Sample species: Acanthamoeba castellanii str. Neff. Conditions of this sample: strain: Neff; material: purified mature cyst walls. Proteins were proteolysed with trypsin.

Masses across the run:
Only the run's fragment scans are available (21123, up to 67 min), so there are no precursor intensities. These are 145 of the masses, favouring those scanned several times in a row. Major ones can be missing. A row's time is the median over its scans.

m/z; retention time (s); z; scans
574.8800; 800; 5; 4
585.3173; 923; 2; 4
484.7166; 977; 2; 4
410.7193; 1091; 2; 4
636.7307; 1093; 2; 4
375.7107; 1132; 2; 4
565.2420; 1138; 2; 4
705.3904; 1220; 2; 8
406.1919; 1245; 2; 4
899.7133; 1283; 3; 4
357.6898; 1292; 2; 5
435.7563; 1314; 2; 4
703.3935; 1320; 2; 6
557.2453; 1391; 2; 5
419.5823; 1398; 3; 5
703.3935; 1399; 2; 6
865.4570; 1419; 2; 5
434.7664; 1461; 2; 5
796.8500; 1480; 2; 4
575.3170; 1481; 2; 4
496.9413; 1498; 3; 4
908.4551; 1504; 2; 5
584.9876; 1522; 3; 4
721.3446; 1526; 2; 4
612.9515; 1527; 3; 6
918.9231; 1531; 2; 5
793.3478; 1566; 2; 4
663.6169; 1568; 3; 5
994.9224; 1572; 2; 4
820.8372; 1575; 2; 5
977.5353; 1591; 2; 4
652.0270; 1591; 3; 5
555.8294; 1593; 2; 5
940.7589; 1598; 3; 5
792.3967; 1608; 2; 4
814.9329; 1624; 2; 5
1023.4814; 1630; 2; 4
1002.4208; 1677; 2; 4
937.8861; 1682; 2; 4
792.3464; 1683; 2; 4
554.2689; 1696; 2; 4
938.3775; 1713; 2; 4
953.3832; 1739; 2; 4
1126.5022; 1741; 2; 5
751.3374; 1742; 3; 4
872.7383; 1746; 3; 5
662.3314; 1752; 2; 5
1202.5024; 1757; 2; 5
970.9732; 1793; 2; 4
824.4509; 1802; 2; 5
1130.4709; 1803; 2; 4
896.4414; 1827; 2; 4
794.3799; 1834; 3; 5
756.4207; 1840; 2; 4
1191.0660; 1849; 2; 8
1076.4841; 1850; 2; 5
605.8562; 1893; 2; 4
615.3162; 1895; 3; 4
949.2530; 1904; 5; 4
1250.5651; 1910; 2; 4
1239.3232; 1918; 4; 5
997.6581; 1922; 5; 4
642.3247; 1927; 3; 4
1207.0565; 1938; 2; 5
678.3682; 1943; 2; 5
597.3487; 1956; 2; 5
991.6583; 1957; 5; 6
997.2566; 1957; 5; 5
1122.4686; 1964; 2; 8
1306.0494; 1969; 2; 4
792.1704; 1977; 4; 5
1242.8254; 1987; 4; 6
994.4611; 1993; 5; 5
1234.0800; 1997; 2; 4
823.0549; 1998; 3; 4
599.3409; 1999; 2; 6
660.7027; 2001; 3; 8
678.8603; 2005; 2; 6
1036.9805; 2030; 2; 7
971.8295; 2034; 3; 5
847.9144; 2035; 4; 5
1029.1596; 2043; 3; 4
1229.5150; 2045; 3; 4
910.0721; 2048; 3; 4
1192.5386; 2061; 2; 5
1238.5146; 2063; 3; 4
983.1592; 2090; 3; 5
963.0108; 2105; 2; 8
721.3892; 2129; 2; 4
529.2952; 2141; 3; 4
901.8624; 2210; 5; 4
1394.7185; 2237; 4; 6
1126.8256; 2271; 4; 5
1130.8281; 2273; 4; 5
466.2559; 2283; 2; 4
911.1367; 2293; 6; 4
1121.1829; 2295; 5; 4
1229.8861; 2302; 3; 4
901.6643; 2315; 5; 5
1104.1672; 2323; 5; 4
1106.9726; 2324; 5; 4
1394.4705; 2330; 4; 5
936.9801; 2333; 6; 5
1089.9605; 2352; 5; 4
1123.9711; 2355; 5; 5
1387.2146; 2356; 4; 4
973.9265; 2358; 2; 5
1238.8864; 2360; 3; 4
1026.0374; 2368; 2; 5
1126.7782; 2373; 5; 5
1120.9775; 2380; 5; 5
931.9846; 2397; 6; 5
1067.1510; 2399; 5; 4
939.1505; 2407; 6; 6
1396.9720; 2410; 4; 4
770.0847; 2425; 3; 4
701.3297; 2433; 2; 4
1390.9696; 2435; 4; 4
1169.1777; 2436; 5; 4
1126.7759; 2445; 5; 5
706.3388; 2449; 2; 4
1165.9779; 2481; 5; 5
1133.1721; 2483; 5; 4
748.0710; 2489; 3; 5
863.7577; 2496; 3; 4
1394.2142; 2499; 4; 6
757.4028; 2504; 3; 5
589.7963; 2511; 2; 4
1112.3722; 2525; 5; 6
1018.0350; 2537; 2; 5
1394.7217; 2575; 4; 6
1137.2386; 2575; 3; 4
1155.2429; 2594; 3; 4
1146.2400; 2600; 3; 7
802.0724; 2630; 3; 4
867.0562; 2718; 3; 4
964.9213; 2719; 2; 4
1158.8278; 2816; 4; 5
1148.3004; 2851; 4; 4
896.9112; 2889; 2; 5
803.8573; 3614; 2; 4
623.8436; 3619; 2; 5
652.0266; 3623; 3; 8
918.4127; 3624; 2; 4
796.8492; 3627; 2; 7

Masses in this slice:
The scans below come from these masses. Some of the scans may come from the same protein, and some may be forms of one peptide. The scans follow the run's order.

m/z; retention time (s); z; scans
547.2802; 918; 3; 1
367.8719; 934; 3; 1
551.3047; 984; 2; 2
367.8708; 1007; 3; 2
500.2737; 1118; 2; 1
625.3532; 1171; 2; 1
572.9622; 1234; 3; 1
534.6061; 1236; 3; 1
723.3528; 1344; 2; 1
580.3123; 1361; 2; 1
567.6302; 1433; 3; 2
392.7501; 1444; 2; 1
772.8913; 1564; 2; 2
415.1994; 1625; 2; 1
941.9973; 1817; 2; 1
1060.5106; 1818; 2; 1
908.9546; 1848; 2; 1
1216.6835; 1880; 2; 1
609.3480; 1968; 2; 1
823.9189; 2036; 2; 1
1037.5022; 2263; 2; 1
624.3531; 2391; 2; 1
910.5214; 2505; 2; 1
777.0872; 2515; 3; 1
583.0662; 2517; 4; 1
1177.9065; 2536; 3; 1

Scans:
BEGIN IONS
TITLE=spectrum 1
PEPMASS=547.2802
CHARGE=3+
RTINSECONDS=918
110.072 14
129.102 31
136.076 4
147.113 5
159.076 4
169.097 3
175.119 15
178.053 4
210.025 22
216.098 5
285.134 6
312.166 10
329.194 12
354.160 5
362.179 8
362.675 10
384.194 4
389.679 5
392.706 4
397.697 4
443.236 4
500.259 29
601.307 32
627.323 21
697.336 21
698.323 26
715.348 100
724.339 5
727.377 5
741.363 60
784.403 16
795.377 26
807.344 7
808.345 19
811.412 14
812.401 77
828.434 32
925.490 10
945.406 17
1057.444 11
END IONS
Proposed peptide: QREVNNALNTGNPGR 0.99
From: Actin-related protein 2/3 complex subunit 5 (ACA1_368170, L8H192)
Fragment annotation: {"159.076": "internal TG", "175.119": "y1", "216.098": "internal NT", "312.166": "y3-NH3", "329.194": "y3", "362.179": "b6-H2O^2+", "362.675": "b6-NH3^2+", "397.697": "b7-H2O^2+", "443.236": "y4", "500.259": "y5", "601.307": "y6", "627.323": "b5", "697.336": "y7-H2O", "698.323": "y7-NH3", "715.348": "y7", "724.339": "b6-NH3", "741.363": "b6", "784.403": "a7", "795.377": "b7-NH3", "811.412": "y8-NH3", "812.401": "b7", "828.434": "y8", "925.490": "b8"}

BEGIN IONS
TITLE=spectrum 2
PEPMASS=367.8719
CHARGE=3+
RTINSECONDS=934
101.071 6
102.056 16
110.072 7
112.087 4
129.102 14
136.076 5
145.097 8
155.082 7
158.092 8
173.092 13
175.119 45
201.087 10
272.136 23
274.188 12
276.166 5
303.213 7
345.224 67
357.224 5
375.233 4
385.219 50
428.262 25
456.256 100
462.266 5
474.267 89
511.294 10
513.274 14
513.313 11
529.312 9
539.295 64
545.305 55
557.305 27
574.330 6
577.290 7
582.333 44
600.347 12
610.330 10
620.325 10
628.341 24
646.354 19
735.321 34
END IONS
Proposed peptide: RDLATAEAVR 0.99
From: Inner membrane component domain-containing protein (ACA1_289930, L8HJ72)
Fragment annotation: {"102.056": "imm(E)", "112.087": "imm(R-NH3)", "145.097": "internal AT-CO", "155.082": "internal AT-H2O", "158.092": "y1-NH3", "173.092": "internal AT", "175.119": "y1", "201.087": "internal AE", "272.136": "b2", "274.188": "y2", "345.224": "y3", "357.224": "a3", "385.219": "b3", "428.262": "a4", "456.256": "b4", "474.267": "y4", "529.312": "a5", "539.295": "b5-H2O", "545.305": "y5", "557.305": "b5", "600.347": "a6", "610.330": "b6-H2O", "628.341": "b6", "646.354": "y6"}

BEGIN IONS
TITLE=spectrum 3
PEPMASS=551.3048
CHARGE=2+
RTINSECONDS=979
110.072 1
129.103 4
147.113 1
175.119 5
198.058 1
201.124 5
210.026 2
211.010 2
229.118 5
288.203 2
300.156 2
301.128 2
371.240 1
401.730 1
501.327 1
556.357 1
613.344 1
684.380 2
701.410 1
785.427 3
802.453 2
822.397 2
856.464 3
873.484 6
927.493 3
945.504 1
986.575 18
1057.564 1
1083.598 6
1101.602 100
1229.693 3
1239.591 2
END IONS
Proposed peptide: DLATAEAVRR 0.99
From: Inner membrane component domain-containing protein (ACA1_289930, L8HJ72)
Fragment annotation: {"175.119": "y1", "201.124": "a2", "229.118": "b2", "300.156": "b3", "401.730": "y7^2+", "501.327": "y4", "613.344": "y5-NH3", "684.380": "y6-NH3", "701.410": "y6", "785.427": "y7-NH3", "802.453": "y7", "856.464": "y8-NH3", "873.484": "y8", "927.493": "b9", "986.575": "y9", "1101.602": "prec"}

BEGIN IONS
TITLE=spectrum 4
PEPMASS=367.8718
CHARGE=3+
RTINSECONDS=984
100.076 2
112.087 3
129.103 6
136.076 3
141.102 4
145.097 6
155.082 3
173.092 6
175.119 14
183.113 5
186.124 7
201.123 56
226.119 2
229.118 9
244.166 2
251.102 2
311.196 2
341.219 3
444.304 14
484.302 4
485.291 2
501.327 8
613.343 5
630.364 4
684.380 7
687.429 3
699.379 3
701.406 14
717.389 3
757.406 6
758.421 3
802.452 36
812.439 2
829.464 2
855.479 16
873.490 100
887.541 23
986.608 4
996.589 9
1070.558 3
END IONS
Same neutral mass as scan 3, at another charge and at about the same time. Shared peaks include scan 3's b2, y1, y4, y6, y7 and y8.
Proposed peptide: DLATAEAVRR 0.99
From: Inner membrane component domain-containing protein (ACA1_289930, L8HJ72)
Fragment annotation: {"112.087": "imm(R-NH3)", "145.097": "internal AT-CO", "155.082": "internal AT-H2O", "173.092": "internal AT", "175.119": "y1", "201.123": "a2", "229.118": "b2", "484.302": "y4-NH3", "501.327": "y4", "613.343": "y5-NH3", "630.364": "y5", "684.380": "y6-NH3", "701.406": "y6", "802.452": "y7", "855.479": "y8-H2O", "873.490": "y8"}
Probable second peptide in the scan: NVSIKDIRR (3+), giving y3 444.304, y5 687.429, y7 887.541, y8 986.608

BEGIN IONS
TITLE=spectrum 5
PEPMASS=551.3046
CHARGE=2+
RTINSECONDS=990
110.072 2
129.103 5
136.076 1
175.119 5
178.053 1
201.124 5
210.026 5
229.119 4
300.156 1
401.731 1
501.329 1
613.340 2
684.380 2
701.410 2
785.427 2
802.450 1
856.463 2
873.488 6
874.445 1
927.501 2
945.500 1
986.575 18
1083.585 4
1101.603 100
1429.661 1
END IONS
The same precursor as scan 3 and at about the same time. Shared peaks include scan 3's b9, y1, y4, y6, y7, y7^2+, y8 and y9.
Proposed peptide: DLATAEAVRR 0.99
From: Inner membrane component domain-containing protein (ACA1_289930, L8HJ72)
Fragment annotation: {"175.119": "y1", "201.124": "a2", "229.119": "b2", "300.156": "b3", "401.731": "y7^2+", "501.329": "y4", "613.340": "y5-NH3", "684.380": "y6-NH3", "701.410": "y6", "785.427": "y7-NH3", "802.450": "y7", "856.463": "y8-NH3", "873.488": "y8", "927.501": "b9", "986.575": "y9", "1101.603": "prec"}

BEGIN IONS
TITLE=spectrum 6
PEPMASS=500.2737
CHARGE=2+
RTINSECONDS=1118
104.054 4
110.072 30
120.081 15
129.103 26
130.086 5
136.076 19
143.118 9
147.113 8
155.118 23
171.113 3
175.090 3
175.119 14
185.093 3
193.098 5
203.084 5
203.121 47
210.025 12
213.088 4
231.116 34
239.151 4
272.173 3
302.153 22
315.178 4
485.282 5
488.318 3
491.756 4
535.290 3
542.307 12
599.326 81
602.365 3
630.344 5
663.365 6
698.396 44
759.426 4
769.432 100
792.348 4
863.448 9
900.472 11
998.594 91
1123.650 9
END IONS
Proposed peptide: VMAVGGPNVR 0.99
From: 3hydroxyanthranilate 3,4-dioxygenase (ACA1_348980, L8GU67)
Fragment annotation: {"104.054": "imm(M)", "143.118": "internal AV-CO", "171.113": "internal AV", "175.090": "internal MA-CO", "175.119": "y1", "203.084": "internal MA", "203.121": "a2", "231.116": "b2", "302.153": "b3", "485.282": "y4", "491.756": "prec-NH3^2+", "542.307": "y5", "599.326": "y6", "698.396": "y7", "769.432": "y8", "900.472": "y9"}

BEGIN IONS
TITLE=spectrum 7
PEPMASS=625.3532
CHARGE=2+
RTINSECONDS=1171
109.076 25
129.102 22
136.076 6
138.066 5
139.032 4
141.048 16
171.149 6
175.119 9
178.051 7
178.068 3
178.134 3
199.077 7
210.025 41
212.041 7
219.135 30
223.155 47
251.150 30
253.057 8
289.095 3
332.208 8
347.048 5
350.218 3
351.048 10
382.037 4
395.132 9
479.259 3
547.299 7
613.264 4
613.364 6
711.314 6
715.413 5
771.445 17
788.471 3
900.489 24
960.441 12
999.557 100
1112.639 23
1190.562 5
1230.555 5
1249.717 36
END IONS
Proposed peptide: HIVEGLQQVAR 0.99
From: Glucokinase (ACA1_177380, L8GT25)
Fragment annotation: {"175.119": "y1", "223.155": "a2", "251.150": "b2", "332.208": "b3-H2O", "350.218": "b3", "479.259": "b4", "771.445": "y7", "900.489": "y8", "999.557": "y9", "1112.639": "y10"}

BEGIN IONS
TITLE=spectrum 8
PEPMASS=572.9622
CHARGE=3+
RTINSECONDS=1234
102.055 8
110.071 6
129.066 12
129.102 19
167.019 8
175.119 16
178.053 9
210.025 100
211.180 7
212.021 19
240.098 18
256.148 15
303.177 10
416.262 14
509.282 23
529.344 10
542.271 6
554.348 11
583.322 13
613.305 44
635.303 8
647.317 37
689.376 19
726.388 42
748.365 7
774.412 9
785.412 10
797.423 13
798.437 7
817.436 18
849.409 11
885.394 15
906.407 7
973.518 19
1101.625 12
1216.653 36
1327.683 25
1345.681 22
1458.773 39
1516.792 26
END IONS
Proposed peptide: RNEAAALAATTPM(+15.99)ERV 0.90
From: Inner membrane component domain-containing protein (ACA1_289930, L8HJ72)
Fragment annotation: {"102.055": "imm(E)", "542.271": "b5", "583.322": "y5-CH4SO", "613.305": "b6", "647.317": "y5", "726.388": "b7", "748.365": "y6", "785.412": "y7-CH4SO", "797.423": "b8", "849.409": "y7"}

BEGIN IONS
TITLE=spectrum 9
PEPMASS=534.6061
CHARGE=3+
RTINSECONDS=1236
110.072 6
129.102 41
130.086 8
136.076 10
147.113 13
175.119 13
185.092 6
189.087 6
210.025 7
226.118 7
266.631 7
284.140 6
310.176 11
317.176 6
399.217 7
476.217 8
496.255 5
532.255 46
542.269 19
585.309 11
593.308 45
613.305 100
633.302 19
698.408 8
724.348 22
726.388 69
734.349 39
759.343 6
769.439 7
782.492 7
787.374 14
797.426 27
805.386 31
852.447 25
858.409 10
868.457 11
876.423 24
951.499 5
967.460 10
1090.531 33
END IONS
Against scan 8, this peptide measures about 115.07 Da lighter. Recurring here: that scan's b5, b6, b7 and b8. Shifted by that mass: that scan's y5 to 532.255 (y4 here), y6 to 633.302 (y5 here), y7 to 734.349 (y6 here).
Proposed peptide: RNEAAALAATTPMER 0.99
From: Inner membrane component domain-containing protein (ACA1_289930, L8HJ72)
Fragment annotation: {"175.119": "y1", "266.631": "y4^2+", "399.217": "b8^2+", "532.255": "y4", "542.269": "b5", "585.309": "a6", "613.305": "b6", "633.302": "y5", "726.388": "b7", "734.349": "y6", "787.374": "y7-H2O", "797.426": "b8", "805.386": "y7", "858.409": "y8-H2O", "868.457": "b9", "876.423": "y8", "951.499": "b10-H2O"}
Probable second peptide in the scan: TDKMPWYK (2+), giving y1 147.113, y2 310.176, b4 476.217, y3 496.255, y4 593.308, y5 724.348, y6 852.447

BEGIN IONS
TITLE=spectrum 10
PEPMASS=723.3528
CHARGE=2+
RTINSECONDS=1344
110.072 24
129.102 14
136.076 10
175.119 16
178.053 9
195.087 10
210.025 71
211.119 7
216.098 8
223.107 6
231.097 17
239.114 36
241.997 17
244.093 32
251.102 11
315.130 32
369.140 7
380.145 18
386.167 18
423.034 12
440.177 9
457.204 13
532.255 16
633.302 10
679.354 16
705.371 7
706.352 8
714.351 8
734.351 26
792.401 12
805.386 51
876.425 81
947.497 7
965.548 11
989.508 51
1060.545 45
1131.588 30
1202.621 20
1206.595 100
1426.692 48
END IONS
Compared with scan 9, this peptide measures about 156.11 Da lighter. The peaks in common include scan 9's y1, y4, y5, y6, y7 and y8. Moved by the same mass: that scan's b5 to 386.167 (b4 here), b6 to 457.204 (b5 here).
Proposed peptide: NEAAALAATTPMER 0.90
From: Inner membrane component domain-containing protein (ACA1_289930, L8HJ72)
Fragment annotation: {"175.119": "y1", "216.098": "a2", "244.093": "b2", "315.130": "b3", "369.140": "b4-NH3", "386.167": "b4", "440.177": "b5-NH3", "457.204": "b5", "532.255": "y4", "633.302": "y5", "714.351": "prec-H2O^2+", "734.351": "y6", "805.386": "y7", "876.425": "y8", "989.508": "y9", "1060.545": "y10", "1131.588": "y11", "1202.621": "y12"}

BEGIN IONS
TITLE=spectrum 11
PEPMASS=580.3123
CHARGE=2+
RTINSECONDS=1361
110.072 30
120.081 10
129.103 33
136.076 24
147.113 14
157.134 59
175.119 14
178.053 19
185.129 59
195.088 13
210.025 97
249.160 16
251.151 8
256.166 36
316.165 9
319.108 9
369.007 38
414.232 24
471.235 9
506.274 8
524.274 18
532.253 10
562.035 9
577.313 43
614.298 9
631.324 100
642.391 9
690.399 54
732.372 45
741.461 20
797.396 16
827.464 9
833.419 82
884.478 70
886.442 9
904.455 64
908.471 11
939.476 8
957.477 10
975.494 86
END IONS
Proposed peptide: ALAATTPMERV 0.99
From: Inner membrane component domain-containing protein (ACA1_289930, L8HJ72)
Fragment annotation: {"157.134": "a2", "185.129": "b2", "256.166": "b3", "316.165": "y5^2+", "614.298": "y5-NH3", "631.324": "y5", "732.372": "y6", "833.419": "y7", "886.442": "b9", "904.455": "y8", "957.477": "y9-H2O", "975.494": "y9"}

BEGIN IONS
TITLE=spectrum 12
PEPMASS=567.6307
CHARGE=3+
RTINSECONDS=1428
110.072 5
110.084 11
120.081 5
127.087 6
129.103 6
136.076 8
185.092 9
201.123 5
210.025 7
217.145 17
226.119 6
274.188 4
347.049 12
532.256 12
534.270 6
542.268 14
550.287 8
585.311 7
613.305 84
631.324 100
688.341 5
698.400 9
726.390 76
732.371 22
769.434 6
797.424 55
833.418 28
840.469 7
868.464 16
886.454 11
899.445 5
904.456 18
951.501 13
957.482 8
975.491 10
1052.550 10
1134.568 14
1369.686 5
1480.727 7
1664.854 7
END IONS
Compared with scan 8, this peptide measures about 15.99 Da lighter. Shared peaks include that scan's b5, b6, b7 and b8. Moved by the same mass: scan 8's y5 to 631.324, y6 to 732.371, y7 to 833.418.
Proposed peptide: RNEAAALAATTPMERV 0.99
From: Inner membrane component domain-containing protein (ACA1_289930, L8HJ72)
Fragment annotation: {"274.188": "y2", "534.270": "y4", "542.268": "b5", "585.311": "a6", "613.305": "b6", "631.324": "y5", "698.400": "a7", "726.390": "b7", "732.371": "y6", "769.434": "a8", "797.424": "b8", "833.418": "y7", "840.469": "a9", "868.464": "b9", "904.456": "y8", "951.501": "b10-H2O", "957.482": "y9-H2O", "975.491": "y9", "1052.550": "b11-H2O"}

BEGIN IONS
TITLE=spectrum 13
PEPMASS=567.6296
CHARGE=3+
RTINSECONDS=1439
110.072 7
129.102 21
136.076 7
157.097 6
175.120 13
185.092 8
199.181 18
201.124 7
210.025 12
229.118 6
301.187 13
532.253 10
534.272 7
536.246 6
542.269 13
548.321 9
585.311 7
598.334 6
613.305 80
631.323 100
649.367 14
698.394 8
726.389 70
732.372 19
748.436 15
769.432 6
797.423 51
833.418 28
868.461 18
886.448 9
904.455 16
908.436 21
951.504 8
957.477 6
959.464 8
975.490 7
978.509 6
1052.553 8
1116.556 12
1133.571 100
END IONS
Same precursor as scan 12 and at about the same time. Shared peaks include that scan's b8, b9, y4, y5, y6, y7, y8 and y9.
Proposed peptide: RNEAAALAATTPMERV 0.99
From: Inner membrane component domain-containing protein (ACA1_289930, L8HJ72)
Fragment annotation: {"534.272": "y4", "542.269": "b5", "585.311": "a6", "613.305": "b6", "631.323": "y5", "698.394": "a7", "726.389": "b7", "732.372": "y6", "769.432": "a8", "797.423": "b8", "833.418": "y7", "868.461": "b9", "886.448": "y8-H2O", "904.455": "y8", "951.504": "b10-H2O", "957.477": "y9-H2O", "975.490": "y9", "1052.553": "b11-H2O"}

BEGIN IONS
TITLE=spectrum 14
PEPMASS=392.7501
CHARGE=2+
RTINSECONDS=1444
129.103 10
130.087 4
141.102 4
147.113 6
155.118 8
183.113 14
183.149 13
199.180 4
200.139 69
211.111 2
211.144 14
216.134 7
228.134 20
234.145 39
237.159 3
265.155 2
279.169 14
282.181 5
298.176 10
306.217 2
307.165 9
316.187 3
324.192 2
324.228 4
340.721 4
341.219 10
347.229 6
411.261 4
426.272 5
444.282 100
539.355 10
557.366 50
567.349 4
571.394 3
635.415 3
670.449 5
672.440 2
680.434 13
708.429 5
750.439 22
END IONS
Proposed peptide: NLLLSPK 0.90
From: RING-type E3 ubiquitin transferase (ACA1_279800, L8H8D9)
Fragment annotation: {"129.103": "y1-H2O", "130.087": "y1-NH3", "147.113": "y1", "200.139": "a2", "211.111": "b2-NH3", "228.134": "b2", "298.176": "internal LSP", "324.192": "b3-NH3", "341.219": "b3", "411.261": "internal LLSP", "426.272": "y4-H2O", "444.282": "y4", "539.355": "y5-H2O", "557.366": "y5", "670.449": "y6"}

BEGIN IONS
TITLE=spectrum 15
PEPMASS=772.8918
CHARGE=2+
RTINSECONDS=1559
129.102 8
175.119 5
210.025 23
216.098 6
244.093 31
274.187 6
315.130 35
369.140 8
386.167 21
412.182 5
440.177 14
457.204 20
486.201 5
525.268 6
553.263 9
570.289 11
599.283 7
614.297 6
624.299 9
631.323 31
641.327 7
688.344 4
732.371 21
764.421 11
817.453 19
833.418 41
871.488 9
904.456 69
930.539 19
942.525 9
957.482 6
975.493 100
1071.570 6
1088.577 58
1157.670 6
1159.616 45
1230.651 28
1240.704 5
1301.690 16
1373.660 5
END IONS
Against scan 10, this peptide measures about 99.08 Da heavier. Shared peaks include scan 10's b2, b3, b4 and b5. Shifted by that mass: scan 10's y4 to 631.323 (y5 here), y5 to 732.371 (y6 here), y6 to 833.418 (y7 here), y7 to 904.456 (y8 here), y8 to 975.493 (y9 here).
Proposed peptide: NEAAALAATTPMERV 0.99
From: Inner membrane component domain-containing protein (ACA1_289930, L8HJ72)
Fragment annotation: {"216.098": "a2", "244.093": "b2", "274.187": "y2", "315.130": "b3", "369.140": "b4-NH3", "386.167": "b4", "440.177": "b5-NH3", "457.204": "b5", "553.263": "b6-NH3", "570.289": "b6", "614.297": "y5-NH3", "624.299": "b7-NH3", "631.323": "y5", "641.327": "b7", "732.371": "y6", "833.418": "y7", "904.456": "y8", "957.482": "y9-H2O", "975.493": "y9", "1088.577": "y10", "1159.616": "y11", "1230.651": "y12", "1301.690": "y13"}

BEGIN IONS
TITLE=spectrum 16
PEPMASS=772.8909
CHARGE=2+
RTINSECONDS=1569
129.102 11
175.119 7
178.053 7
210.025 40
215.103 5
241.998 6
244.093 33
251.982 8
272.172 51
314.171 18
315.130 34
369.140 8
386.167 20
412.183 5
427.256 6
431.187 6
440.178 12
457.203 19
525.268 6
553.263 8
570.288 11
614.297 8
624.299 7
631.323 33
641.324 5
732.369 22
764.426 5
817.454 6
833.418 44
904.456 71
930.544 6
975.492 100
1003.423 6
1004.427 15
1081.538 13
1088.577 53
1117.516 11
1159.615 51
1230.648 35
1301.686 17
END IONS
The same precursor as scan 15 and at about the same time. Recurring here: that scan's y6, y7, y8, y9, y10, y11, y12 and y13.
Proposed peptide: NEAAALAATTPMERV 0.99
From: Inner membrane component domain-containing protein (ACA1_289930, L8HJ72)
Fragment annotation: {"244.093": "b2", "315.130": "b3", "369.140": "b4-NH3", "386.167": "b4", "440.178": "b5-NH3", "457.203": "b5", "553.263": "b6-NH3", "570.288": "b6", "614.297": "y5-NH3", "624.299": "b7-NH3", "631.323": "y5", "641.324": "b7", "732.369": "y6", "833.418": "y7", "904.456": "y8", "975.492": "y9", "1088.577": "y10", "1159.615": "y11", "1230.648": "y12", "1301.686": "y13"}

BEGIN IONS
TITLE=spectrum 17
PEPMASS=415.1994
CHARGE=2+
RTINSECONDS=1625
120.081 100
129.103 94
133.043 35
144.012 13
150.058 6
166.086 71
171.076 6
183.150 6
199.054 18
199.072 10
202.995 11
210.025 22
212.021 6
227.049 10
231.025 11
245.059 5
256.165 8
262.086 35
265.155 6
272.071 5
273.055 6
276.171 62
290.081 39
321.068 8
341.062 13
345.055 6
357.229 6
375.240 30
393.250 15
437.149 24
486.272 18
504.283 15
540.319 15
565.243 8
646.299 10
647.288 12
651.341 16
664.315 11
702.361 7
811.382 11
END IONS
Proposed peptide: none found

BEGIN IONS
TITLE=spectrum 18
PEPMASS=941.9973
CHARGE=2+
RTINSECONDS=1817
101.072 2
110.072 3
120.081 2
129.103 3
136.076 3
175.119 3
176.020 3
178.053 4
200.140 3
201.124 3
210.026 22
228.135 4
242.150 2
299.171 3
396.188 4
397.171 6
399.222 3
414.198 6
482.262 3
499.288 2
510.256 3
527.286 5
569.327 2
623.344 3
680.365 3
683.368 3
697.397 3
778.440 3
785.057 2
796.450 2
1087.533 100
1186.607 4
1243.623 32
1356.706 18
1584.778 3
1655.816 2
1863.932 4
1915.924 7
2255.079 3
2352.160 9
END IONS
Proposed peptide: QVADILGVPASGAC(+57.02)LAGAGR 0.90
From: Glucokinase (ACA1_177380, L8GT25)
Fragment annotation: {"101.072": "a1", "175.119": "y1", "200.140": "a2", "228.135": "b2", "242.150": "internal LAG", "299.171": "b3", "396.188": "b4-H2O", "397.171": "b4-NH3", "399.222": "internal VADI", "414.198": "b4", "499.288": "a5", "510.256": "b5-NH3", "527.286": "b5", "623.344": "b6-NH3", "680.365": "b7-NH3", "697.397": "b7", "778.440": "b8-H2O", "796.450": "b8", "1087.533": "y12", "1186.607": "y13", "1243.623": "y14", "1356.706": "y15"}

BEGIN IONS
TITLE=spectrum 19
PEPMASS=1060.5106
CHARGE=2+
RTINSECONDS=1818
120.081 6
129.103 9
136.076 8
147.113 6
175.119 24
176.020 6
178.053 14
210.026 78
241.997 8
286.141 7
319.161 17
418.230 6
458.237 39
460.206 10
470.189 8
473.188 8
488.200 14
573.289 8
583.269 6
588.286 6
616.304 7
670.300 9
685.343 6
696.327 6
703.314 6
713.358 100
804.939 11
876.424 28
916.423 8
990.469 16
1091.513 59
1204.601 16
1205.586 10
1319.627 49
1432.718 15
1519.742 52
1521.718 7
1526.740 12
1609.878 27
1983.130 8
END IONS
Proposed peptide: ISDDGLSLDITNYPGTPADR 0.99
From: Glucokinase (ACA1_177380, L8GT25)
Fragment annotation: {"136.076": "imm(Y)", "175.119": "y1", "286.141": "internal DGL", "458.237": "y4", "460.206": "a5", "470.189": "b5-H2O", "488.200": "b5", "583.269": "b6-H2O", "616.304": "y6", "670.300": "b7-H2O", "696.327": "y7-NH3", "713.358": "y7", "876.424": "y8", "916.423": "b9", "990.469": "y9", "1091.513": "y10", "1204.601": "y11", "1319.627": "y12", "1432.718": "y13", "1519.742": "y14"}

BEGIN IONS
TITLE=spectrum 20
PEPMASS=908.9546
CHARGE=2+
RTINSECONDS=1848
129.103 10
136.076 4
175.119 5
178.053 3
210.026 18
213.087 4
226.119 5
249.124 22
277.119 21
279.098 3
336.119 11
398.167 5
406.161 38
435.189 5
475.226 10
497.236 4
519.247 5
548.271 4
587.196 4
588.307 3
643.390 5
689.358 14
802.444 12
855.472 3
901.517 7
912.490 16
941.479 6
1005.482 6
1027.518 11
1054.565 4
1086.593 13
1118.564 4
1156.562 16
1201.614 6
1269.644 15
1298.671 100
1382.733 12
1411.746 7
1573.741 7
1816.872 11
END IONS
Proposed peptide: DYGVLLEDGPDQGVALR 0.99
From: thioredoxin-dependent peroxiredoxin (ACA1_158790, L8H9D0)
Fragment annotation: {"136.076": "imm(Y)", "175.119": "y1", "279.098": "b2", "336.119": "b3", "398.167": "internal GPDQ", "435.189": "b4", "497.236": "internal PDQGV", "548.271": "b5", "643.390": "y6", "855.472": "y8", "912.490": "y9", "1027.518": "y10", "1156.562": "y11", "1269.644": "y12", "1382.733": "y13"}

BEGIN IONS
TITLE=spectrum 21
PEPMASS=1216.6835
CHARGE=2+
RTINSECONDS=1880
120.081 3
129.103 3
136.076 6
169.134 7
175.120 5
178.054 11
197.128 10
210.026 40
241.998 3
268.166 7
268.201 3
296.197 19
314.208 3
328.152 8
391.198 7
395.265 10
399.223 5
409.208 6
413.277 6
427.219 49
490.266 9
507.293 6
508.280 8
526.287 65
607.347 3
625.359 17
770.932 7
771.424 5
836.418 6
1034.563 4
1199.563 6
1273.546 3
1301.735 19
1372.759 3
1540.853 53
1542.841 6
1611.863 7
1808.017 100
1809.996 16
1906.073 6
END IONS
Proposed peptide: (+42.01)-STPVVVPVAPAAPVATTTTVSTPVK 0.90
From: Inner membrane component domain-containing protein (ACA1_289930, L8HJ72)
Fragment annotation: {"129.103": "y1-H2O", "169.134": "internal PV-CO", "197.128": "internal PV", "268.166": "internal PVA", "296.197": "internal PVV", "328.152": "b3", "395.265": "internal PVVV", "399.223": "a4", "409.208": "b4-H2O", "427.219": "b4", "507.293": "internal PVAPAA", "508.280": "b5-H2O", "526.287": "b5", "607.347": "b6-H2O", "625.359": "b6", "770.932": "y16^2+", "1034.563": "y10", "1301.735": "y13", "1372.759": "y14", "1540.853": "y16", "1611.863": "y17", "1808.017": "y19"}

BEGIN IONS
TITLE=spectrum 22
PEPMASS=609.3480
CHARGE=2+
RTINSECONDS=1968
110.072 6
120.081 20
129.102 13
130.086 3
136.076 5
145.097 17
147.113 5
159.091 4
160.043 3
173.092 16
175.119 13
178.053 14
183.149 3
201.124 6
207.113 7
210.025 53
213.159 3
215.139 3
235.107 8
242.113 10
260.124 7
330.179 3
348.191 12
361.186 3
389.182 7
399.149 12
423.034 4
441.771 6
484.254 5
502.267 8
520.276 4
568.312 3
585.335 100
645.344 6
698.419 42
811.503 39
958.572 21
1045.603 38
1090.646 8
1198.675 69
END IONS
Proposed peptide: TASFLIPALER 0.99
From: RNA helicase (ACA1_271270, L8GNZ5)
Fragment annotation: {"120.081": "imm(F)", "145.097": "a2", "173.092": "b2", "175.119": "y1", "207.113": "internal SF-CO", "235.107": "internal SF", "242.113": "b3-H2O", "260.124": "b3", "330.179": "internal SFL-H2O", "348.191": "internal SFL", "389.182": "b4-H2O", "502.267": "b5-H2O", "520.276": "b5", "568.312": "y5-NH3", "585.335": "y5", "698.419": "y6", "811.503": "y7", "958.572": "y8", "1045.603": "y9"}

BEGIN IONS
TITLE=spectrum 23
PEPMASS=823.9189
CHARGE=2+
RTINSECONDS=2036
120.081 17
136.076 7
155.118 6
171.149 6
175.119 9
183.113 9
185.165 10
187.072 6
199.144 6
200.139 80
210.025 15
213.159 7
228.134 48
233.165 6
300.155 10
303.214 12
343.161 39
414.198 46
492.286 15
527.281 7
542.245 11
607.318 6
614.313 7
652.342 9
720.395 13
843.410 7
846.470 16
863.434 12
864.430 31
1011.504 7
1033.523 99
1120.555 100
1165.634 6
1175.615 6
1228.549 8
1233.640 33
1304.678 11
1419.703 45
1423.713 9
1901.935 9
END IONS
Proposed peptide: NIDALSPTDLDTLMK 0.99
From: Actin-related protein 2/3 complex subunit 5 (ACA1_368170, L8H192)
Fragment annotation: {"187.072": "internal DA", "200.139": "a2", "228.134": "b2", "300.155": "internal IDA", "343.161": "b3", "414.198": "b4", "492.286": "y4", "527.281": "b5", "542.245": "internal PTDLD", "607.318": "y5", "614.313": "b6", "720.395": "y6", "1033.523": "y9", "1120.555": "y10", "1233.640": "y11", "1304.678": "y12", "1419.703": "y13"}

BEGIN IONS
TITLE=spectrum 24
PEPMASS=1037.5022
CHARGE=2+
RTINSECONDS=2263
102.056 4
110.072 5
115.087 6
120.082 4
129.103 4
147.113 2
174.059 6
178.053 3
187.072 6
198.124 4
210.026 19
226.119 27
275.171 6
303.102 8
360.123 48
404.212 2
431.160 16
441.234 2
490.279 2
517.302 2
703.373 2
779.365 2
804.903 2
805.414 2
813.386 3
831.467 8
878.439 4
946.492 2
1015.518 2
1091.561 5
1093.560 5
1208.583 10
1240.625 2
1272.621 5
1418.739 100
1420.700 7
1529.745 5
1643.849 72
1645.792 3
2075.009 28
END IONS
Proposed peptide: (+42.01)-MEGAPQPIDFDKWLEGAK 0.99
From: 3hydroxyanthranilate 3,4-dioxygenase (ACA1_348980, L8GU67)
Fragment annotation: {"102.056": "imm(E)", "120.082": "imm(F)", "129.103": "y1-H2O", "147.113": "y1", "174.059": "b1", "187.072": "internal EG", "198.124": "internal PQ-CO", "226.119": "internal PQ", "275.171": "y3", "303.102": "b2", "360.123": "b3", "404.212": "y4", "431.160": "b4", "517.302": "y5", "703.373": "y6", "779.365": "b13^2+", "831.467": "y7", "946.492": "y8", "1093.560": "y9", "1208.583": "y10", "1418.739": "y12", "1529.745": "y13-NH3", "1643.849": "y14"}

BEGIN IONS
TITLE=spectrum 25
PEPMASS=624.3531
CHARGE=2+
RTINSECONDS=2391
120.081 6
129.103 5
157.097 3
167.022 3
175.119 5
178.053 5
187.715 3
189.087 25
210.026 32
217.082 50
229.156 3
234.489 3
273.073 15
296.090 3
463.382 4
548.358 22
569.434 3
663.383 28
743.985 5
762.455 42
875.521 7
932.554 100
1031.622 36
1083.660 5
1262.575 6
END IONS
Proposed peptide: SEVGLVDLLFR 0.99
From: UBP34/UBP24/USP9X/USP9Y-like ARM repeat region domain-containing protein (ACA1_290210, L8HJ62)
Fragment annotation: {"120.081": "imm(F)", "129.103": "internal VG-CO", "157.097": "internal VG", "175.119": "y1", "189.087": "a2", "217.082": "b2", "548.358": "y4", "663.383": "y5", "762.455": "y6", "875.521": "y7", "932.554": "y8", "1031.622": "y9"}

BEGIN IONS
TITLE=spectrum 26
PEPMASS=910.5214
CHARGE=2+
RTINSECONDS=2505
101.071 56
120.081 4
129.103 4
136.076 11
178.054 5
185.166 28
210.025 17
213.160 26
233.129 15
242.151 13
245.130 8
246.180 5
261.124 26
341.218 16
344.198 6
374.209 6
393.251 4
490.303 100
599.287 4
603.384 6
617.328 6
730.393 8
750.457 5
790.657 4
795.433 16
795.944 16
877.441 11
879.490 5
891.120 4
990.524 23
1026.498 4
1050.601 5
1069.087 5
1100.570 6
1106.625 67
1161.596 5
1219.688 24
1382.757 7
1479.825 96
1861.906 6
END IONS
Proposed peptide: VLQPYLGGLEFIPFVK 0.99
From: serine--tRNA ligase (ACA1_274400, L8GI72)
Fragment annotation: {"101.071": "imm(Q)", "120.081": "imm(F)", "129.103": "y1-H2O", "136.076": "imm(Y)", "185.166": "a2", "213.160": "b2", "233.129": "internal PY-CO", "242.151": "internal LQ", "245.130": "internal PF", "246.180": "y2", "261.124": "internal PY", "341.218": "b3", "344.198": "internal PFV", "374.209": "internal PYL", "393.251": "y3", "490.303": "y4", "603.384": "y5", "750.457": "y6", "795.433": "y14-H2O^2+", "795.944": "y14-NH3^2+", "879.490": "y7", "1106.625": "y10", "1219.688": "y11", "1382.757": "y12", "1479.825": "y13"}

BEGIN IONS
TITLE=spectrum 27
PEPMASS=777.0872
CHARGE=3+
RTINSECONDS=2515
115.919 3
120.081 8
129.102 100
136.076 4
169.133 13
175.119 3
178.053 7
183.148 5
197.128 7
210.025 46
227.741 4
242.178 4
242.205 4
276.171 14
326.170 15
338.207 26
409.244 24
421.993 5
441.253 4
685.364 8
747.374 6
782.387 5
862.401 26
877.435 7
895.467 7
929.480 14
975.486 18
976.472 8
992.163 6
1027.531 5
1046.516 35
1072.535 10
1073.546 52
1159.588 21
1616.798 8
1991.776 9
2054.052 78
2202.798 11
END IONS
Proposed peptide: FKPVEIVDEIIALDEEWRK 0.90
From: serine--tRNA ligase (ACA1_274400, L8GI72)
Fragment annotation: {"120.081": "imm(F)", "129.102": "y1-H2O", "276.171": "b2", "326.170": "internal PVE", "685.364": "y17^3+", "747.374": "y5", "862.401": "y6", "929.480": "y15^2+", "975.486": "y7", "1027.531": "y17^2+", "1046.516": "y8", "1159.588": "y9", "2054.052": "y17"}

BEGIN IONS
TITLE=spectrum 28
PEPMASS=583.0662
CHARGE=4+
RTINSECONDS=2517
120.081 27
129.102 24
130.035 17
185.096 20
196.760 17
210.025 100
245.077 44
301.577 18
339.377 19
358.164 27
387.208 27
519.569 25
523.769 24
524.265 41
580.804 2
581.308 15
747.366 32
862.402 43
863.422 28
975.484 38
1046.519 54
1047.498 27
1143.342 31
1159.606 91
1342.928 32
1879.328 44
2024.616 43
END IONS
The same neutral mass as scan 27, at another charge and at about the same time. The peaks in common include that scan's y5, y6, y7, y8 and y9.
Proposed peptide: FKPVEIVDEIIALDEEWRK 0.90
From: serine--tRNA ligase (ACA1_274400, L8GI72)
Fragment annotation: {"120.081": "imm(F)", "129.102": "y1-H2O", "387.208": "y9^3+", "523.769": "y8^2+", "747.366": "y5", "862.402": "y6", "975.484": "y7", "1046.519": "y8", "1159.606": "y9"}

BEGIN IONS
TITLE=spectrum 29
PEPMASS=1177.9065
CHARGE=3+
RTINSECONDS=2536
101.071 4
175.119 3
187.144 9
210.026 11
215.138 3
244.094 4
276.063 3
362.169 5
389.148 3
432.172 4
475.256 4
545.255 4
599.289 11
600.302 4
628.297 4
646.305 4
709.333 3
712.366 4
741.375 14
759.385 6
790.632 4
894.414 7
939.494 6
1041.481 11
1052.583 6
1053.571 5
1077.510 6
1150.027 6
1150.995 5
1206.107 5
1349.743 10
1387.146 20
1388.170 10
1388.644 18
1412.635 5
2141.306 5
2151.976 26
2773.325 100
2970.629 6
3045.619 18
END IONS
Proposed peptide: TLTSDQLPTYLFPADATHFINDLESTC(+57.02)YGLK 0.60
From: Glucokinase (ACA1_177380, L8GT25), if the peptide is right
Fragment annotation: {"101.071": "imm(Q)", "187.144": "a2", "215.138": "b2", "244.094": "internal DQ", "362.169": "internal PTY", "432.172": "internal TSDQ", "475.256": "internal LPTY", "628.297": "b6-H2O", "646.305": "b6", "741.375": "b7-H2O", "759.385": "b7", "939.494": "b9-H2O", "1150.027": "y20^2+", "1387.146": "y24^2+", "2151.976": "y19", "2773.325": "y24"}

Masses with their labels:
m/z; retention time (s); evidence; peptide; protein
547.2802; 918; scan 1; QREVNNALNTGNPGR; Actin-related protein 2/3 complex subunit 5 (L8H192)
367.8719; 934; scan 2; RDLATAEAVR; Inner membrane component domain-containing protein (L8HJ72)
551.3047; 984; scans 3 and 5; DLATAEAVRR; Inner membrane component domain-containing protein (L8HJ72)
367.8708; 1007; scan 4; DLATAEAVRR; Inner membrane component domain-containing protein (L8HJ72)
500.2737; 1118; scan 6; VMAVGGPNVR; 3hydroxyanthranilate 3,4-dioxygenase (L8GU67)
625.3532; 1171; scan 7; HIVEGLQQVAR; Glucokinase (L8GT25)
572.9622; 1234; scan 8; RNEAAALAATTPM(+15.99)ERV; Inner membrane component domain-containing protein (L8HJ72)
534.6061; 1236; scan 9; RNEAAALAATTPMER; Inner membrane component domain-containing protein (L8HJ72)
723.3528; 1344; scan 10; NEAAALAATTPMER; Inner membrane component domain-containing protein (L8HJ72)
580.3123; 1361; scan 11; ALAATTPMERV; Inner membrane component domain-containing protein (L8HJ72)
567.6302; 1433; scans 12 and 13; RNEAAALAATTPMERV; Inner membrane component domain-containing protein (L8HJ72)
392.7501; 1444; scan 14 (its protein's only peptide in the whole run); NLLLSPK; RING-type E3 ubiquitin transferase (L8H8D9) (rests on one peptide)
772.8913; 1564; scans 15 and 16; NEAAALAATTPMERV; Inner membrane component domain-containing protein (L8HJ72)
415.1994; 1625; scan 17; no label; -
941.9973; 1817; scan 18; QVADILGVPASGAC(+57.02)LAGAGR; Glucokinase (L8GT25)
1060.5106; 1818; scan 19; ISDDGLSLDITNYPGTPADR; Glucokinase (L8GT25)
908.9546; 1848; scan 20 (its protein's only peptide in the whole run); DYGVLLEDGPDQGVALR; thioredoxin-dependent peroxiredoxin (L8H9D0) (rests on one peptide)
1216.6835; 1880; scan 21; (+42.01)-STPVVVPVAPAAPVATTTTVSTPVK; Inner membrane component domain-containing protein (L8HJ72)
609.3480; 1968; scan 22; TASFLIPALER; RNA helicase (L8GNZ5)
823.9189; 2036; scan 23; NIDALSPTDLDTLMK; Actin-related protein 2/3 complex subunit 5 (L8H192)
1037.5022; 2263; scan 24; (+42.01)-MEGAPQPIDFDKWLEGAK; 3hydroxyanthranilate 3,4-dioxygenase (L8GU67)
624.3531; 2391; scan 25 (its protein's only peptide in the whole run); SEVGLVDLLFR; UBP34/UBP24/USP9X/USP9Y-like ARM repeat region domain-containing protein (L8HJ62) (rests on one peptide)
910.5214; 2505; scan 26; VLQPYLGGLEFIPFVK; serine--tRNA ligase (L8GI72)
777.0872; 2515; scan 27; FKPVEIVDEIIALDEEWRK; serine--tRNA ligase (L8GI72)
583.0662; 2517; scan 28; FKPVEIVDEIIALDEEWRK; serine--tRNA ligase (L8GI72)
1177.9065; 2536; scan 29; TLTSDQLPTYLFPADATHFINDLESTC(+57.02)YGLK (uncertain); Glucokinase (L8GT25), if the peptide is right

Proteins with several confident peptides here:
- Scans 1 and 23: 2 peptides of Actin-related protein 2/3 complex subunit 5 (ACA1_368170, L8H192). These scans cover residues 22-36 and 72-86 of its 127 residues.
- Scans 2, 3, 4, 5, 8, 9, 10, 11, 12, 13, 15, 16 and 21: 8 peptides of Inner membrane component domain-containing protein (ACA1_289930, L8HJ72). These scans cover residues 2-26 and 185-210 of its 210 residues.
- Scans 6 and 24: 2 peptides of 3hydroxyanthranilate 3,4-dioxygenase (ACA1_348980, L8GU67). These scans cover residues 1-18 and 37-46 of its 121 residues.
- Scans 7, 18 and 19: 3 peptides of Glucokinase (ACA1_177380, L8GT25). These scans cover residues 73-123 of its 352 residues. Scan 29 may belong here too.
- Scans 26, 27 and 28: 2 peptides of serine--tRNA ligase (ACA1_274400, L8GI72). These scans cover residues 27-45 and 421-436 of its 459 residues.